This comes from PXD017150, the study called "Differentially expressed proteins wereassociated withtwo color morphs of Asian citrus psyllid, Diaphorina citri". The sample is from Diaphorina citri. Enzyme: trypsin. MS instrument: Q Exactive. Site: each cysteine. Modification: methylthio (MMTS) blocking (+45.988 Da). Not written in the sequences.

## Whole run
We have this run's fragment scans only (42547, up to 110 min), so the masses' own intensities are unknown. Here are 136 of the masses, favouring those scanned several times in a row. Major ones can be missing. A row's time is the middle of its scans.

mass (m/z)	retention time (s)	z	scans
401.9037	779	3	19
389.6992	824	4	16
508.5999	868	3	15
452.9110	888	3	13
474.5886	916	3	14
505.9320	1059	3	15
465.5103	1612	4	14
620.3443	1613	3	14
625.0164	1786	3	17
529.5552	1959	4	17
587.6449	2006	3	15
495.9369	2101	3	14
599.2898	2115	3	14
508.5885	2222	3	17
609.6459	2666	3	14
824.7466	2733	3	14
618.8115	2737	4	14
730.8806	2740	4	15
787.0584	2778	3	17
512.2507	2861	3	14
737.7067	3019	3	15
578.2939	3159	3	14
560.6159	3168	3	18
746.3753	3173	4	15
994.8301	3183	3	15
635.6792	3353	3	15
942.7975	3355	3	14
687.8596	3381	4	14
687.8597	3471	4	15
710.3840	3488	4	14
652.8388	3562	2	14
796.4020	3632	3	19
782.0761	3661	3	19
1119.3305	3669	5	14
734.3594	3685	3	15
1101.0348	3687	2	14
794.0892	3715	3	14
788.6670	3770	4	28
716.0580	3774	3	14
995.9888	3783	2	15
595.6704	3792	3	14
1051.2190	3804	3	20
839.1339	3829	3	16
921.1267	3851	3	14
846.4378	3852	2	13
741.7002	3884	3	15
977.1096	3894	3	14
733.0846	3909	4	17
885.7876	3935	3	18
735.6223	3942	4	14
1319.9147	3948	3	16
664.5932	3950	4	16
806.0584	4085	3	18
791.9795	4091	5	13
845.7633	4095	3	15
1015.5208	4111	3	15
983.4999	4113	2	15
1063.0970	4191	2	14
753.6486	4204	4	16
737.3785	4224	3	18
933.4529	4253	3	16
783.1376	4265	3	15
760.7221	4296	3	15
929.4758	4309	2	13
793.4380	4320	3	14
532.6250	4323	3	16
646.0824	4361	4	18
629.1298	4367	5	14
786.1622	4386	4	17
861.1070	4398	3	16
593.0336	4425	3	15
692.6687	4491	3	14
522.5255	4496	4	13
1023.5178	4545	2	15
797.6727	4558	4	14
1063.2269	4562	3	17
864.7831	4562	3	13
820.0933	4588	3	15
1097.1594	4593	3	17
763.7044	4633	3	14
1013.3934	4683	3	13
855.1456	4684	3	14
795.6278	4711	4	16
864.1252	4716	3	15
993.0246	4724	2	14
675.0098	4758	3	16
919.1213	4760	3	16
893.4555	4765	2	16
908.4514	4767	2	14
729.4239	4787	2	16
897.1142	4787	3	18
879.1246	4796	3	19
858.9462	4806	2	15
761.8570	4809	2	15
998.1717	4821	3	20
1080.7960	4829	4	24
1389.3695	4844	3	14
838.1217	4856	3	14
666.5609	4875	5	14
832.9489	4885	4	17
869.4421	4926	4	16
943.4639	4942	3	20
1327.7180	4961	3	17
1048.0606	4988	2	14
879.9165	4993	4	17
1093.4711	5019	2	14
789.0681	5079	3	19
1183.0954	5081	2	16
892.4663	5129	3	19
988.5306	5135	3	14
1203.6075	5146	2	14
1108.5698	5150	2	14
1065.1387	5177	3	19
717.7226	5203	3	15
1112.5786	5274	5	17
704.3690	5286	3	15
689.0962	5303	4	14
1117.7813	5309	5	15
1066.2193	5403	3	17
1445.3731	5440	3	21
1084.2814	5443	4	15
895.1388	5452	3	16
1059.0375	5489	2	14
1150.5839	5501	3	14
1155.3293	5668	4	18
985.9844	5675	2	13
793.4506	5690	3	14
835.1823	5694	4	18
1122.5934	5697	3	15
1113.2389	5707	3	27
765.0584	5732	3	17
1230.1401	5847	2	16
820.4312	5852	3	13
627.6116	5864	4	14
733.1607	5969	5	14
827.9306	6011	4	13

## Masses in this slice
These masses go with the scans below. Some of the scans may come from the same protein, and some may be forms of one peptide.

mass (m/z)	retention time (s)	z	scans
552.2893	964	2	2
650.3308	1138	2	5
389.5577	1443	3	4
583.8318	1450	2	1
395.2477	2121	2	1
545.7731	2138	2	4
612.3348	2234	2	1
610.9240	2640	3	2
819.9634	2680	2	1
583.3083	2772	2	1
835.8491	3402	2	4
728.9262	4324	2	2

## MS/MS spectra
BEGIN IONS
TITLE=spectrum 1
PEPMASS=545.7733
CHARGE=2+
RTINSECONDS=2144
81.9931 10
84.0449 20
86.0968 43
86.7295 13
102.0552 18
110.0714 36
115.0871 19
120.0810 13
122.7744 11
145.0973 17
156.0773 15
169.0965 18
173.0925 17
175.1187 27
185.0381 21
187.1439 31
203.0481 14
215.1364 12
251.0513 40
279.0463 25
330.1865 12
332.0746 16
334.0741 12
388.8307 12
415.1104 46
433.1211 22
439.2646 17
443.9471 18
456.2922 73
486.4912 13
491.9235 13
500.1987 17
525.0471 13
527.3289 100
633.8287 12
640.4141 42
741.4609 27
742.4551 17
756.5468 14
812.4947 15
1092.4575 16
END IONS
Peptide call: ECATIAPAIR (very high)
Source protein: Succinate dehydrogenase [ubiquinone] flavoprotein subunit, mitochondrial (LOC103524445, A0A3Q0IHL7)
Annotation: imm(E-H2O) = 84.0449; imm(L/I) = 86.0968; a1 = 102.0552; int AT-CO = 145.0973; int AP = 169.0965; int AT = 173.0925; y1 = 175.1187; int TI-CO = 187.1439; int TI = 215.1364; a2 = 251.0513; b2 = 279.0463; b3-H2O = 332.0746; b4-H2O = 433.1211; y4-NH3 = 439.2646; y4 = 456.2922; y5 = 527.3289; y6 = 640.4141; y7 = 741.4609; y8 = 812.4947

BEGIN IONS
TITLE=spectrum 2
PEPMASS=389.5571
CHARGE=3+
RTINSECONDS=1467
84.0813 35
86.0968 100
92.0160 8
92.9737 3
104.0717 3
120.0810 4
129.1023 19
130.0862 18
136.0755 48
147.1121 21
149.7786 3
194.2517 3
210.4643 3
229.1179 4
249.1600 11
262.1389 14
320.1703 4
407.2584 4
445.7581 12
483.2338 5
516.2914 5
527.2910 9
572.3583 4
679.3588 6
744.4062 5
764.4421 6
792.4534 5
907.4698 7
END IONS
Peptide call: IYYRPVIDK (very high)
Source protein: Succinate dehydrogenase [ubiquinone] flavoprotein subunit, mitochondrial (LOC103524445, A0A3Q0IHL7)
Annotation: imm(K-NH3) = 84.0813; imm(L/I) = 86.0968; y1-H2O = 129.1023; y1-NH3 = 130.0862; imm(Y) = 136.0755; y1 = 147.1121; int ID = 229.1179; a2 = 249.1600; y2 = 262.1389; int YR = 320.1703; y7(2+) = 445.7581; int YYR = 483.2338; int YRPV = 516.2914; y8(2+) = 527.2910

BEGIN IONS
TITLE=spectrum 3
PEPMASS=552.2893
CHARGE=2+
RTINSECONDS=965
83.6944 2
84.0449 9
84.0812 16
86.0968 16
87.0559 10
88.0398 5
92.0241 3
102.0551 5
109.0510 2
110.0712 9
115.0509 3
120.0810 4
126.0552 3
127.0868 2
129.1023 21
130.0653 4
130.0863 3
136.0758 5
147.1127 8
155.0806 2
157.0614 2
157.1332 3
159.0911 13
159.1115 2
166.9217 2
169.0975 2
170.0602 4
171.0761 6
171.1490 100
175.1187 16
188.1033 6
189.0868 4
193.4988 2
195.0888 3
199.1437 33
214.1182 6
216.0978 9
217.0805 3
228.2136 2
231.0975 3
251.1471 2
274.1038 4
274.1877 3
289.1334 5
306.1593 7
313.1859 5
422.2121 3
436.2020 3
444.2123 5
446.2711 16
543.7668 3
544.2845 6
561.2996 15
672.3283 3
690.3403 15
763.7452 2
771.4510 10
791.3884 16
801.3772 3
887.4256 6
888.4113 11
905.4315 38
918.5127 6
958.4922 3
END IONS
Peptide call: VVNTEDSALR (very high)
Source protein: Nucleolin-like (LOC103520952, A0A1S3DLX6)
Annotation: imm(E-H2O) = 84.0449; imm(L/I) = 86.0968; imm(N) = 87.0559; imm(D) = 88.0398; imm(E) = 102.0551; a2 = 171.1490; y1 = 175.1187; int NT-CO = 188.1033; b2 = 199.1437; int VN = 214.1182; int NT = 216.0978; int TE = 231.0975; int DSA = 274.1038; b3 = 313.1859; y8-H2O(2+) = 444.2123; y4 = 446.2711; y5 = 561.2996; y6-H2O = 672.3283; y6 = 690.3403; y7 = 791.3884; y8-H2O = 887.4256; y8-NH3 = 888.4113; y8 = 905.4315

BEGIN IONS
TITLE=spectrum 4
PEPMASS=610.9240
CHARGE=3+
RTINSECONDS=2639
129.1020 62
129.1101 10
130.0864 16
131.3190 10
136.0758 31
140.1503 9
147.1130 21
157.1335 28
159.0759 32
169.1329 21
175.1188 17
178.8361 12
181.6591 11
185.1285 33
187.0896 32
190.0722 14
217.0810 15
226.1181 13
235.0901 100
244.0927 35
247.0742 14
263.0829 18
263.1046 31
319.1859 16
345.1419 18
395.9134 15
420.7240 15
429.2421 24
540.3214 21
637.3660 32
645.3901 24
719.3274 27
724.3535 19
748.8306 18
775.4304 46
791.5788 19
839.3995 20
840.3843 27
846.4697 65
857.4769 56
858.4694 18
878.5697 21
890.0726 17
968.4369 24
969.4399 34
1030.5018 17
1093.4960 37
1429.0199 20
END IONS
Peptide call: CLMDTGACSPDGAELKK (high)
Source protein: Ejaculatory bulb-specific protein 3-like (LOC103515702, A0A1S3DC40)
Annotation: y1-H2O = 129.1020; y1-NH3 = 130.0864; y1 = 147.1130; a2 = 235.0901; int DGA = 244.0927; int DTGA = 345.1419; y8-NH3(2+) = 420.7240; y8(2+) = 429.2421; y6 = 645.3901; y14(2+) = 719.3274; y8 = 857.4769; y10 = 1093.4960

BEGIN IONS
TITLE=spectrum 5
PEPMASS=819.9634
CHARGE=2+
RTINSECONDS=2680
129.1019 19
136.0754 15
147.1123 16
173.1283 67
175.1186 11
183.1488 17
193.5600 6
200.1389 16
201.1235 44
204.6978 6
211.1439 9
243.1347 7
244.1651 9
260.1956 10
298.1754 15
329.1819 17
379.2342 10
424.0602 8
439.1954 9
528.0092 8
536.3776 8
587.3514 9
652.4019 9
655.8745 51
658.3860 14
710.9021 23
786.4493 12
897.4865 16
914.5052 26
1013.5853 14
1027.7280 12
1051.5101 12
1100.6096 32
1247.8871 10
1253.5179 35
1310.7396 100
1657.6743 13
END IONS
Peptide call: SLQPLSVQQAQQALK (very high)
Source protein: F-actin-capping protein subunit beta (LOC103516217, A0A1S3DD83)
Annotation: y1-H2O = 129.1019; y1 = 147.1123; a2 = 173.1283; int PL-CO = 183.1488; b2 = 201.1235; int PL = 211.1439; y2 = 260.1956; int PLS = 298.1754; b3 = 329.1819; y5 = 587.3514; y12(2+) = 655.8745; y6 = 658.3860; y13-H2O(2+) = 710.9021; y7 = 786.4493; y8-NH3 = 897.4865; y8 = 914.5052; y9 = 1013.5853; y10 = 1100.6096; y12 = 1310.7396

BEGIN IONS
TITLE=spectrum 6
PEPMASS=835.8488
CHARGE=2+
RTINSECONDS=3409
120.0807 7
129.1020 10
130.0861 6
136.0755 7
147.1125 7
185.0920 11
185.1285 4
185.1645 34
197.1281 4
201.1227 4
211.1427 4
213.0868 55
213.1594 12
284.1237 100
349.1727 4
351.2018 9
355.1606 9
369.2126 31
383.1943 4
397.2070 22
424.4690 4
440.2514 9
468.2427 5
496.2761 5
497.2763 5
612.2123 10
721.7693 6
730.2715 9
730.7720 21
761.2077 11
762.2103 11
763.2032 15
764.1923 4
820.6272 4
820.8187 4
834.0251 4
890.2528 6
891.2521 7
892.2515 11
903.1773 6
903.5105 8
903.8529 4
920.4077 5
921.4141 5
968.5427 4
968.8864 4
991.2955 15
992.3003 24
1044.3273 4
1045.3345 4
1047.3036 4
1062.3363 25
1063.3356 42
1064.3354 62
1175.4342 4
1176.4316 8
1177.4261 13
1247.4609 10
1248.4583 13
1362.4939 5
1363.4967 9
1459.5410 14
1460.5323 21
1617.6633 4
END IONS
Peptide call: VLPDAIATECGGCSDK (very high)
Source protein: Ejaculatory bulb-specific protein 3-like (LOC103515702, A0A1S3DC40)
Annotation: y1-H2O = 129.1020; y1-NH3 = 130.0861; y1 = 147.1125; a2 = 185.1645; b2 = 213.1594; y3 = 349.1727; b5 = 496.2761; y6 = 612.2123; y7 = 761.2077; y8 = 890.2528; y9 = 991.2955; y10-H2O = 1044.3273; y10-H2O isotope = 1045.3345; y10 = 1062.3363

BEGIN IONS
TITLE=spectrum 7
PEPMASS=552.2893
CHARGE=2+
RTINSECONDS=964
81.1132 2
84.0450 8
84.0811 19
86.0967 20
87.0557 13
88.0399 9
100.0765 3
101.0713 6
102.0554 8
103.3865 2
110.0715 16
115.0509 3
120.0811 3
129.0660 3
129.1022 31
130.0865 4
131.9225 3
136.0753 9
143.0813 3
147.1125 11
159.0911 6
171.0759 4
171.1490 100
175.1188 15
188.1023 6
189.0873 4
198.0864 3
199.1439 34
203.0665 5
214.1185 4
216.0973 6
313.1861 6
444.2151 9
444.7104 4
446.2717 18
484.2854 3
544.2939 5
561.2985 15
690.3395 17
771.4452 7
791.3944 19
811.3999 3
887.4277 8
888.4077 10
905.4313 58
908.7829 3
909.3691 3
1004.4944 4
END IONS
Same precursor as scan 3 and at about the same time. The peaks in common include that scan's b2, b3, y1, y4, y5, y6, y7 and y8.
Peptide call: VVNTEDSALR (very high)
Source protein: Nucleolin-like (LOC103520952, A0A1S3DLX6)
Annotation: imm(E-H2O) = 84.0450; imm(L/I) = 86.0967; imm(N) = 87.0557; imm(D) = 88.0399; imm(E) = 102.0554; a2 = 171.1490; y1 = 175.1188; int NT-CO = 188.1023; int NT-H2O = 198.0864; b2 = 199.1439; int DS = 203.0665; int VN = 214.1185; int NT = 216.0973; b3 = 313.1861; y8-H2O(2+) = 444.2151; y8-NH3(2+) = 444.7104; y4 = 446.2717; y5 = 561.2985; y6 = 690.3395; y7 = 791.3944; y8-H2O = 887.4277; y8-NH3 = 888.4077; y8 = 905.4313; y9 = 1004.4944

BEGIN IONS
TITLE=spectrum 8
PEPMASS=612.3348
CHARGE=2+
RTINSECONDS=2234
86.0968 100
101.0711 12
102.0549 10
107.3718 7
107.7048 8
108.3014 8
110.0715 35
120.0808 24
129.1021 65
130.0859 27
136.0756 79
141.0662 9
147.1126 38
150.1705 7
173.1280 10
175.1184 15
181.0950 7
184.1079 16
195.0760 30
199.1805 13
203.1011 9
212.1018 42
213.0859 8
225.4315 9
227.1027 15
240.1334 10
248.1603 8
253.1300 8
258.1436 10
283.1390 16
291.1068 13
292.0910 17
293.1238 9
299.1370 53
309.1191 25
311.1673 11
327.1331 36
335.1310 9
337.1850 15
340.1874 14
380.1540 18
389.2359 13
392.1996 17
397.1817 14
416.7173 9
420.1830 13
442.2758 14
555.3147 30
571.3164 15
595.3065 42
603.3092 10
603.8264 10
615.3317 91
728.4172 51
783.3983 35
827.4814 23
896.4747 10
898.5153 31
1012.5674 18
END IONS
Peptide call: NPNAVLPELEK (very high)
Source protein: Globin CTT-V-like (LOC103522460, A0A1S3DQ14)
Annotation: imm(L/I) = 86.0968; imm(E) = 102.0549; y1-H2O = 129.1021; y1-NH3 = 130.0859; y1 = 147.1126; a2 = 184.1079; b2-NH3 = 195.0760; b2 = 212.1018; int PE = 227.1027; y2-H2O = 258.1436; int PNA = 283.1390; b3-NH3 = 309.1191; int LPE = 340.1874; b4-NH3 = 380.1540; y3 = 389.2359; b4 = 397.1817; y10(2+) = 555.3147; prec-NH3(2+) = 603.8264; y5 = 615.3317; y6 = 728.4172; y7 = 827.4814; y8 = 898.5153; y9 = 1012.5674

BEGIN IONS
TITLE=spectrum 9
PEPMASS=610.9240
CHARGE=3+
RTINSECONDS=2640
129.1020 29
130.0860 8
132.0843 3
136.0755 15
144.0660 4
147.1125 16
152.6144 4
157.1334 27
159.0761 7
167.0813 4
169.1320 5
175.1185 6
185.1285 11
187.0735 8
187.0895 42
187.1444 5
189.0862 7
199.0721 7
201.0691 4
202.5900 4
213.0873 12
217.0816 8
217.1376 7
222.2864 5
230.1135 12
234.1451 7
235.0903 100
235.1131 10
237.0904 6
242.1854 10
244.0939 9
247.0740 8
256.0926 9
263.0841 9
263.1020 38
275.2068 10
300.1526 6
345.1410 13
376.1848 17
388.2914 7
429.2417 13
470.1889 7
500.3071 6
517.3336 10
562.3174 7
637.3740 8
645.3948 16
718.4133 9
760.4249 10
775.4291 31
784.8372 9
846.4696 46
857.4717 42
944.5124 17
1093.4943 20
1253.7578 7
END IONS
Same precursor as scan 4 and at about the same time. Shared peaks include scan 4's y1, y6, y8, y8(2+) and y10.
Peptide call: CLMDTGACSPDGAELKK (very high)
Source protein: Ejaculatory bulb-specific protein 3-like (LOC103515702, A0A1S3DC40)
Annotation: y1-H2O = 129.1020; y1-NH3 = 130.0860; y1 = 147.1125; int TGA = 230.1135; a2 = 235.0903; int DGA = 244.0939; b2 = 263.0841; y2 = 275.2068; int DTGA = 345.1410; y3 = 388.2914; y8(2+) = 429.2417; int PDGAE = 470.1889; y4-NH3 = 500.3071; y4 = 517.3336; y6 = 645.3948; y7 = 760.4249; y15(2+) = 784.8372; y8 = 857.4717; y9 = 944.5124; y10 = 1093.4943

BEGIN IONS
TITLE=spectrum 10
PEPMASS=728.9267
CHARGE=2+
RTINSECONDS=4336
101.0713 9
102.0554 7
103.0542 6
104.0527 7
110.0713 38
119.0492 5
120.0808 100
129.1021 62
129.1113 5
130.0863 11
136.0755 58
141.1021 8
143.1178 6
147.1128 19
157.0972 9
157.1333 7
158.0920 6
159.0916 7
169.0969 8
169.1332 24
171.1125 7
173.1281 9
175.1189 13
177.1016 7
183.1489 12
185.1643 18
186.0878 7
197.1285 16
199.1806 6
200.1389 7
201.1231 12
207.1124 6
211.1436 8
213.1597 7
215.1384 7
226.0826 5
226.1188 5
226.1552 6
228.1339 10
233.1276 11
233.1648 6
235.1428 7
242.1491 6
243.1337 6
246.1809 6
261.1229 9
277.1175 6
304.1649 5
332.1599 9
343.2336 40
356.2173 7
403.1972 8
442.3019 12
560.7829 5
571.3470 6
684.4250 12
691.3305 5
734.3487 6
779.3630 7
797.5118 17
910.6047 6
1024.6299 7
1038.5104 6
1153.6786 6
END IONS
Peptide call: VGFENLLLEVPVK (very high)
Source protein: Eukaryotic translation initiation factor 3 subunit H (LOC103524739, A0A1S4ESQ7)
Annotation: imm(E) = 102.0554; imm(F) = 120.0808; a2 = 129.1021; y1-NH3 = 130.0863; y1 = 147.1128; b2 = 157.0972; int VP-CO = 169.1332; int VP = 197.1285; int NL-CO = 200.1389; int LE-CO = 215.1384; int NL = 228.1339; int LE = 243.1337; y2 = 246.1809; int FE = 277.1175; b3 = 304.1649; y3 = 343.2336; int LLE = 356.2173; y4 = 442.3019; y5 = 571.3470; y6 = 684.4250; y7 = 797.5118; y8 = 910.6047; y9 = 1024.6299; y10 = 1153.6786

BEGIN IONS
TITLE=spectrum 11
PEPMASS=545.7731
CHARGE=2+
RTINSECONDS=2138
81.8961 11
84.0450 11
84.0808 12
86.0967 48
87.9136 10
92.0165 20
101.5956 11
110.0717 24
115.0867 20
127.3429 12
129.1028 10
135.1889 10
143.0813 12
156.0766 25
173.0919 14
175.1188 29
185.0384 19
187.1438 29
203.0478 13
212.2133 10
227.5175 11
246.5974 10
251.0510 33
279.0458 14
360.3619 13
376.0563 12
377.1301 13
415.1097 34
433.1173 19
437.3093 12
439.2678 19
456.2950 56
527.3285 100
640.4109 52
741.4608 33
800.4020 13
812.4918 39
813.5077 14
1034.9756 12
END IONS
Same precursor as scan 1 and at about the same time. Shared peaks include that scan's b2, y1, y4, y5, y6, y7 and y8.
Peptide call: ECATIAPAIR (very high)
Source protein: Succinate dehydrogenase [ubiquinone] flavoprotein subunit, mitochondrial (LOC103524445, A0A3Q0IHL7)
Annotation: imm(E-H2O) = 84.0450; imm(L/I) = 86.0967; int AT = 173.0919; y1 = 175.1188; a2 = 251.0510; b2 = 279.0458; b4-H2O = 433.1173; y4-NH3 = 439.2678; y4 = 456.2950; y5 = 527.3285; y6 = 640.4109; y7 = 741.4608; y8 = 812.4918

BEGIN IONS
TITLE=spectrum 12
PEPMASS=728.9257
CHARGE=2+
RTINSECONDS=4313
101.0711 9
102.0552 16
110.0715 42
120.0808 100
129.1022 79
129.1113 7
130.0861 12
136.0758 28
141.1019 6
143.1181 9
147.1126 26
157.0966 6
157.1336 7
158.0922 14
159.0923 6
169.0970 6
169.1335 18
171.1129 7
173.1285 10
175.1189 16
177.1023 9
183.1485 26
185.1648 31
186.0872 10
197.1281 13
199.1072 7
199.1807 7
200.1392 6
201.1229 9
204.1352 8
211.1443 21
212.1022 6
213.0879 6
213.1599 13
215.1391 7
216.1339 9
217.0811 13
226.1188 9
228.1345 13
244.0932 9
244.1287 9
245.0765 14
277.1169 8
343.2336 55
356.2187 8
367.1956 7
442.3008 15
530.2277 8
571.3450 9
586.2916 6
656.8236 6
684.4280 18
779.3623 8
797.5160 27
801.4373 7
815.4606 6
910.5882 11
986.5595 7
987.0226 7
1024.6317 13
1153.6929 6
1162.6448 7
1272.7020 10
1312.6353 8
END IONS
The same precursor as scan 10 and at about the same time. Shared peaks include that scan's y3, y4, y5, y6, y7, y8, y9 and y10.
Peptide call: VGFENLLLEVPVK (very high)
Source protein: Eukaryotic translation initiation factor 3 subunit H (LOC103524739, A0A1S4ESQ7)
Annotation: imm(E) = 102.0552; imm(F) = 120.0808; a2 = 129.1022; y1-NH3 = 130.0861; y1 = 147.1126; b2 = 157.0966; int VP-CO = 169.1335; int VP = 197.1281; int NL-CO = 200.1392; int NL = 228.1345; int EN = 244.0932; int FE = 277.1169; y3 = 343.2336; int LLE = 356.2187; y4 = 442.3008; b5-NH3 = 530.2277; y5 = 571.3450; y6 = 684.4280; y7 = 797.5160; y8 = 910.5882; y9 = 1024.6317; y10 = 1153.6929

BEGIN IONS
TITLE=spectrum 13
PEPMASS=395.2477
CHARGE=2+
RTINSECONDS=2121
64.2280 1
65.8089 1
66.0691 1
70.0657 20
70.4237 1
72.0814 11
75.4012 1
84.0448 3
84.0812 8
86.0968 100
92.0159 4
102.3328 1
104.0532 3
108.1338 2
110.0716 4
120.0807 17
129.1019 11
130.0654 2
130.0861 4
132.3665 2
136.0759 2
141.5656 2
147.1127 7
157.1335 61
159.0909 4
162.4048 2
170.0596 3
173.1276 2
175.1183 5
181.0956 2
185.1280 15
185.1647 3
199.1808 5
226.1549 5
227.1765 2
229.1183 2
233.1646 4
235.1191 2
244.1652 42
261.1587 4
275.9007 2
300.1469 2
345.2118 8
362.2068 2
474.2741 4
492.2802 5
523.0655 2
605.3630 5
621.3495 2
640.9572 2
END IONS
Peptide call: ALLFTPK (very high)
Source protein: Heat shock protein 83-like (LOC103524182, A0A1S3DTY7)
Annotation: imm(P) = 70.0657; imm(K-NH3) = 84.0812; imm(L/I) = 86.0968; imm(F) = 120.0807; y1-H2O = 129.1019; y1-NH3 = 130.0861; y1 = 147.1127; a2 = 157.1335; b2 = 185.1280; int LL-CO = 199.1808; y2-H2O = 226.1549; int LL = 227.1765; int LF-CO = 233.1646; y2 = 244.1652; int LF = 261.1587; y3 = 345.2118; int LFT = 362.2068; y4-H2O = 474.2741; y4 = 492.2802; y5 = 605.3630

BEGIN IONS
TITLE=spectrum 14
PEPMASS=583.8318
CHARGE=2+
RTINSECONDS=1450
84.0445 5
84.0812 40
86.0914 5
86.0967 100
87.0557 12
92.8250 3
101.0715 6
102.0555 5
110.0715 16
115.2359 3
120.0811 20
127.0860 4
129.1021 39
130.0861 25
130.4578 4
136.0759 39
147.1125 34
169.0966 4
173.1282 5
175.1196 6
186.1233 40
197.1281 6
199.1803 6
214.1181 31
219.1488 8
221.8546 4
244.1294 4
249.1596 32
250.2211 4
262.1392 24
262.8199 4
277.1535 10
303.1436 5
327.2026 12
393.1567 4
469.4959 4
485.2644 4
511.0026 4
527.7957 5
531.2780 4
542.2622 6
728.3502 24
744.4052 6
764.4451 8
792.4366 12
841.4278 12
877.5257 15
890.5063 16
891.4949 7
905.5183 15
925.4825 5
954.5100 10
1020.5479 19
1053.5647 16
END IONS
Peptide call: IYYRPVIDK (very high)
Source protein: Succinate dehydrogenase [ubiquinone] flavoprotein subunit, mitochondrial (LOC103524445, A0A3Q0IHL7)
Annotation: imm(K-NH3) = 84.0812; imm(L/I) = 86.0967; y1-H2O = 129.1021; y1-NH3 = 130.0861; imm(Y) = 136.0759; y1 = 147.1125; int PV = 197.1281; y2-H2O = 244.1294; a2 = 249.1596; y2 = 262.1392; b2 = 277.1535; a6 = 764.4451; b6 = 792.4366; a7 = 877.5257; y7 = 890.5063; b7 = 905.5183; b8 = 1020.5479; y8 = 1053.5647

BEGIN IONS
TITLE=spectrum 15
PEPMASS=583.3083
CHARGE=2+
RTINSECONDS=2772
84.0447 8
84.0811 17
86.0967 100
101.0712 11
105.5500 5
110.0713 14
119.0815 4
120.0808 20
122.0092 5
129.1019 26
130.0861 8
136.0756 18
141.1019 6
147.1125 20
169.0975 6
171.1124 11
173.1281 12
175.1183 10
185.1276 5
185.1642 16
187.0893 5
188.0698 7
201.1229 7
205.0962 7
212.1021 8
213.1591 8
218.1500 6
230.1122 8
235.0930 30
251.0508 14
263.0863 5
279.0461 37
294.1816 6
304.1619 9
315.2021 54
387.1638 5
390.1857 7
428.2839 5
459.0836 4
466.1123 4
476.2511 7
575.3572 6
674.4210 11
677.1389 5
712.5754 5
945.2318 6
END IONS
Peptide call: ICTQVFIPAK (very high)
Source protein: Uncharacterized protein LOC103523668 (LOC103523668, A0A3Q0JNQ9)
Annotation: imm(Q-NH3) = 84.0447; imm(K-NH3) = 84.0811; imm(L/I) = 86.0967; imm(Q) = 101.0712; imm(F) = 120.0808; y1-H2O = 129.1019; y1-NH3 = 130.0861; int PA-CO = 141.1019; y1 = 147.1125; int PA = 169.0975; y2-NH3 = 201.1229; int TQ-H2O = 212.1021; y2 = 218.1500; int TQ = 230.1122; a2 = 235.0930; int CT = 251.0508; b2 = 263.0863; y3 = 315.2021; y4 = 428.2839; int TQVF = 476.2511; y5 = 575.3572; y6 = 674.4210

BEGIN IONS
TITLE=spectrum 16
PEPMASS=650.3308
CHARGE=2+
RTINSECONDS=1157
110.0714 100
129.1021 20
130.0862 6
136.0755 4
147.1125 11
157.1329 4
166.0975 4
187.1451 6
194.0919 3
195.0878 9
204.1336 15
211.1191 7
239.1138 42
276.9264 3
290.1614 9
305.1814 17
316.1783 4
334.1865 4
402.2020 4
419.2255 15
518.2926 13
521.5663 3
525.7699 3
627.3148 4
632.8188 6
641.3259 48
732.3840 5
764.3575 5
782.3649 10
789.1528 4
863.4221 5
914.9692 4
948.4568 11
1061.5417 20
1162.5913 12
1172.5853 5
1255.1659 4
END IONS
Peptide call: HTLTDVDVNTGK (very high)
Source protein: Succinate dehydrogenase [ubiquinone] flavoprotein subunit, mitochondrial (LOC103524445, A0A3Q0IHL7)
Annotation: imm(H) = 110.0714; y1-H2O = 129.1021; y1-NH3 = 130.0862; y1 = 147.1125; y2 = 204.1336; a2 = 211.1191; b2 = 239.1138; y3 = 305.1814; b3-H2O = 334.1865; y4-NH3 = 402.2020; y4 = 419.2255; y5 = 518.2926; prec-H2O(2+) = 641.3259; y7 = 732.3840; b7-H2O = 764.3575; b7 = 782.3649; b8-H2O = 863.4221; y9 = 948.4568; y10 = 1061.5417; y11 = 1162.5913

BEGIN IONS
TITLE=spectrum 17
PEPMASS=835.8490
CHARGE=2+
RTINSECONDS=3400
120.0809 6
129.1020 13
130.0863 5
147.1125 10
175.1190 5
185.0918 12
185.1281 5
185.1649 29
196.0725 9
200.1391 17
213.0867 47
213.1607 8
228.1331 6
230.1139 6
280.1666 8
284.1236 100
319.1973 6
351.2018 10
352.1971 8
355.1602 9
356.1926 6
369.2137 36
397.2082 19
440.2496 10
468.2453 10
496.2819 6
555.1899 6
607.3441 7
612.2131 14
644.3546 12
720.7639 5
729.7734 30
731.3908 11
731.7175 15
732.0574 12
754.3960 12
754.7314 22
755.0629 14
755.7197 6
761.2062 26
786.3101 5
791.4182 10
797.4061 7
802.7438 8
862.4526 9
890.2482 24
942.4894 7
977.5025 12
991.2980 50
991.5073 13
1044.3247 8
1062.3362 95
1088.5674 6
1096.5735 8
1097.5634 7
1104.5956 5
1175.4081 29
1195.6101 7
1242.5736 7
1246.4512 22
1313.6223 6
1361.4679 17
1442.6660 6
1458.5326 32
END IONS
Same precursor as scan 6 and at about the same time. The peaks in common include that scan's b2, b5, y1, y6, y7, y8, y9 and y10.
Peptide call: VLPDAIATECGGCSDK (very high)
Source protein: Ejaculatory bulb-specific protein 3-like (LOC103515702, A0A1S3DC40)
Annotation: y1-H2O = 129.1020; y1-NH3 = 130.0863; y1 = 147.1125; int PD-CO = 185.0918; int AI = 185.1281; a2 = 185.1649; int PD = 213.0867; b2 = 213.1607; int PDA = 284.1236; int LPDA = 397.2082; int PDAIA = 468.2453; b5 = 496.2819; y5 = 555.1899; y6 = 612.2131; y14-H2O(2+) = 720.7639; y14(2+) = 729.7734; y7 = 761.2062; y15(2+) = 786.3101; y8 = 890.2482; y9 = 991.2980; y10-H2O = 1044.3247; y10 = 1062.3362; y11 = 1175.4081; y12 = 1246.4512; y13 = 1361.4679; y14 = 1458.5326

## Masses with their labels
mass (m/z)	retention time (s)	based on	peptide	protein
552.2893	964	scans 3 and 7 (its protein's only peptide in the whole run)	VVNTEDSALR	Nucleolin-like (A0A1S3DLX6) (rests on one peptide)
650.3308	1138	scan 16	HTLTDVDVNTGK	Succinate dehydrogenase [ubiquinone] flavoprotein subunit, mitochondrial (A0A3Q0IHL7)
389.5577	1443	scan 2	IYYRPVIDK	Succinate dehydrogenase [ubiquinone] flavoprotein subunit, mitochondrial (A0A3Q0IHL7)
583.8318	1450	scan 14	IYYRPVIDK	Succinate dehydrogenase [ubiquinone] flavoprotein subunit, mitochondrial (A0A3Q0IHL7)
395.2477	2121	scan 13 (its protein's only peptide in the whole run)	ALLFTPK	Heat shock protein 83-like (A0A1S3DTY7) (rests on one peptide)
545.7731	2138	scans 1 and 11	ECATIAPAIR	Succinate dehydrogenase [ubiquinone] flavoprotein subunit, mitochondrial (A0A3Q0IHL7)
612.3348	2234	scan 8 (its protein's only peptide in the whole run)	NPNAVLPELEK	Globin CTT-V-like (A0A1S3DQ14) (rests on one peptide)
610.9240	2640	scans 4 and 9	CLMDTGACSPDGAELKK	Ejaculatory bulb-specific protein 3-like (A0A1S3DC40)
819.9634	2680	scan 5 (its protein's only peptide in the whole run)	SLQPLSVQQAQQALK	F-actin-capping protein subunit beta (A0A1S3DD83) (rests on one peptide)
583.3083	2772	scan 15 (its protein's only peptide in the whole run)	ICTQVFIPAK	Uncharacterized protein LOC103523668 (A0A3Q0JNQ9) (rests on one peptide)
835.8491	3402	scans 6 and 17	VLPDAIATECGGCSDK	Ejaculatory bulb-specific protein 3-like (A0A1S3DC40)
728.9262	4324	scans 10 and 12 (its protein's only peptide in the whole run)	VGFENLLLEVPVK	Eukaryotic translation initiation factor 3 subunit H (A0A1S4ESQ7) (rests on one peptide)

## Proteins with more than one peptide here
- Scans 1, 2, 11, 14 and 16: 3 peptides of Succinate dehydrogenase [ubiquinone] flavoprotein subunit, mitochondrial (LOC103524445, A0A3Q0IHL7). These scans cover residues 622-633, 636-644 and 650-659 of its 661 residues.
- Scans 4, 6, 9 and 17: 2 peptides of Ejaculatory bulb-specific protein 3-like (LOC103515702, A0A1S3DC40). These scans cover residues 48-80 of its 124 residues.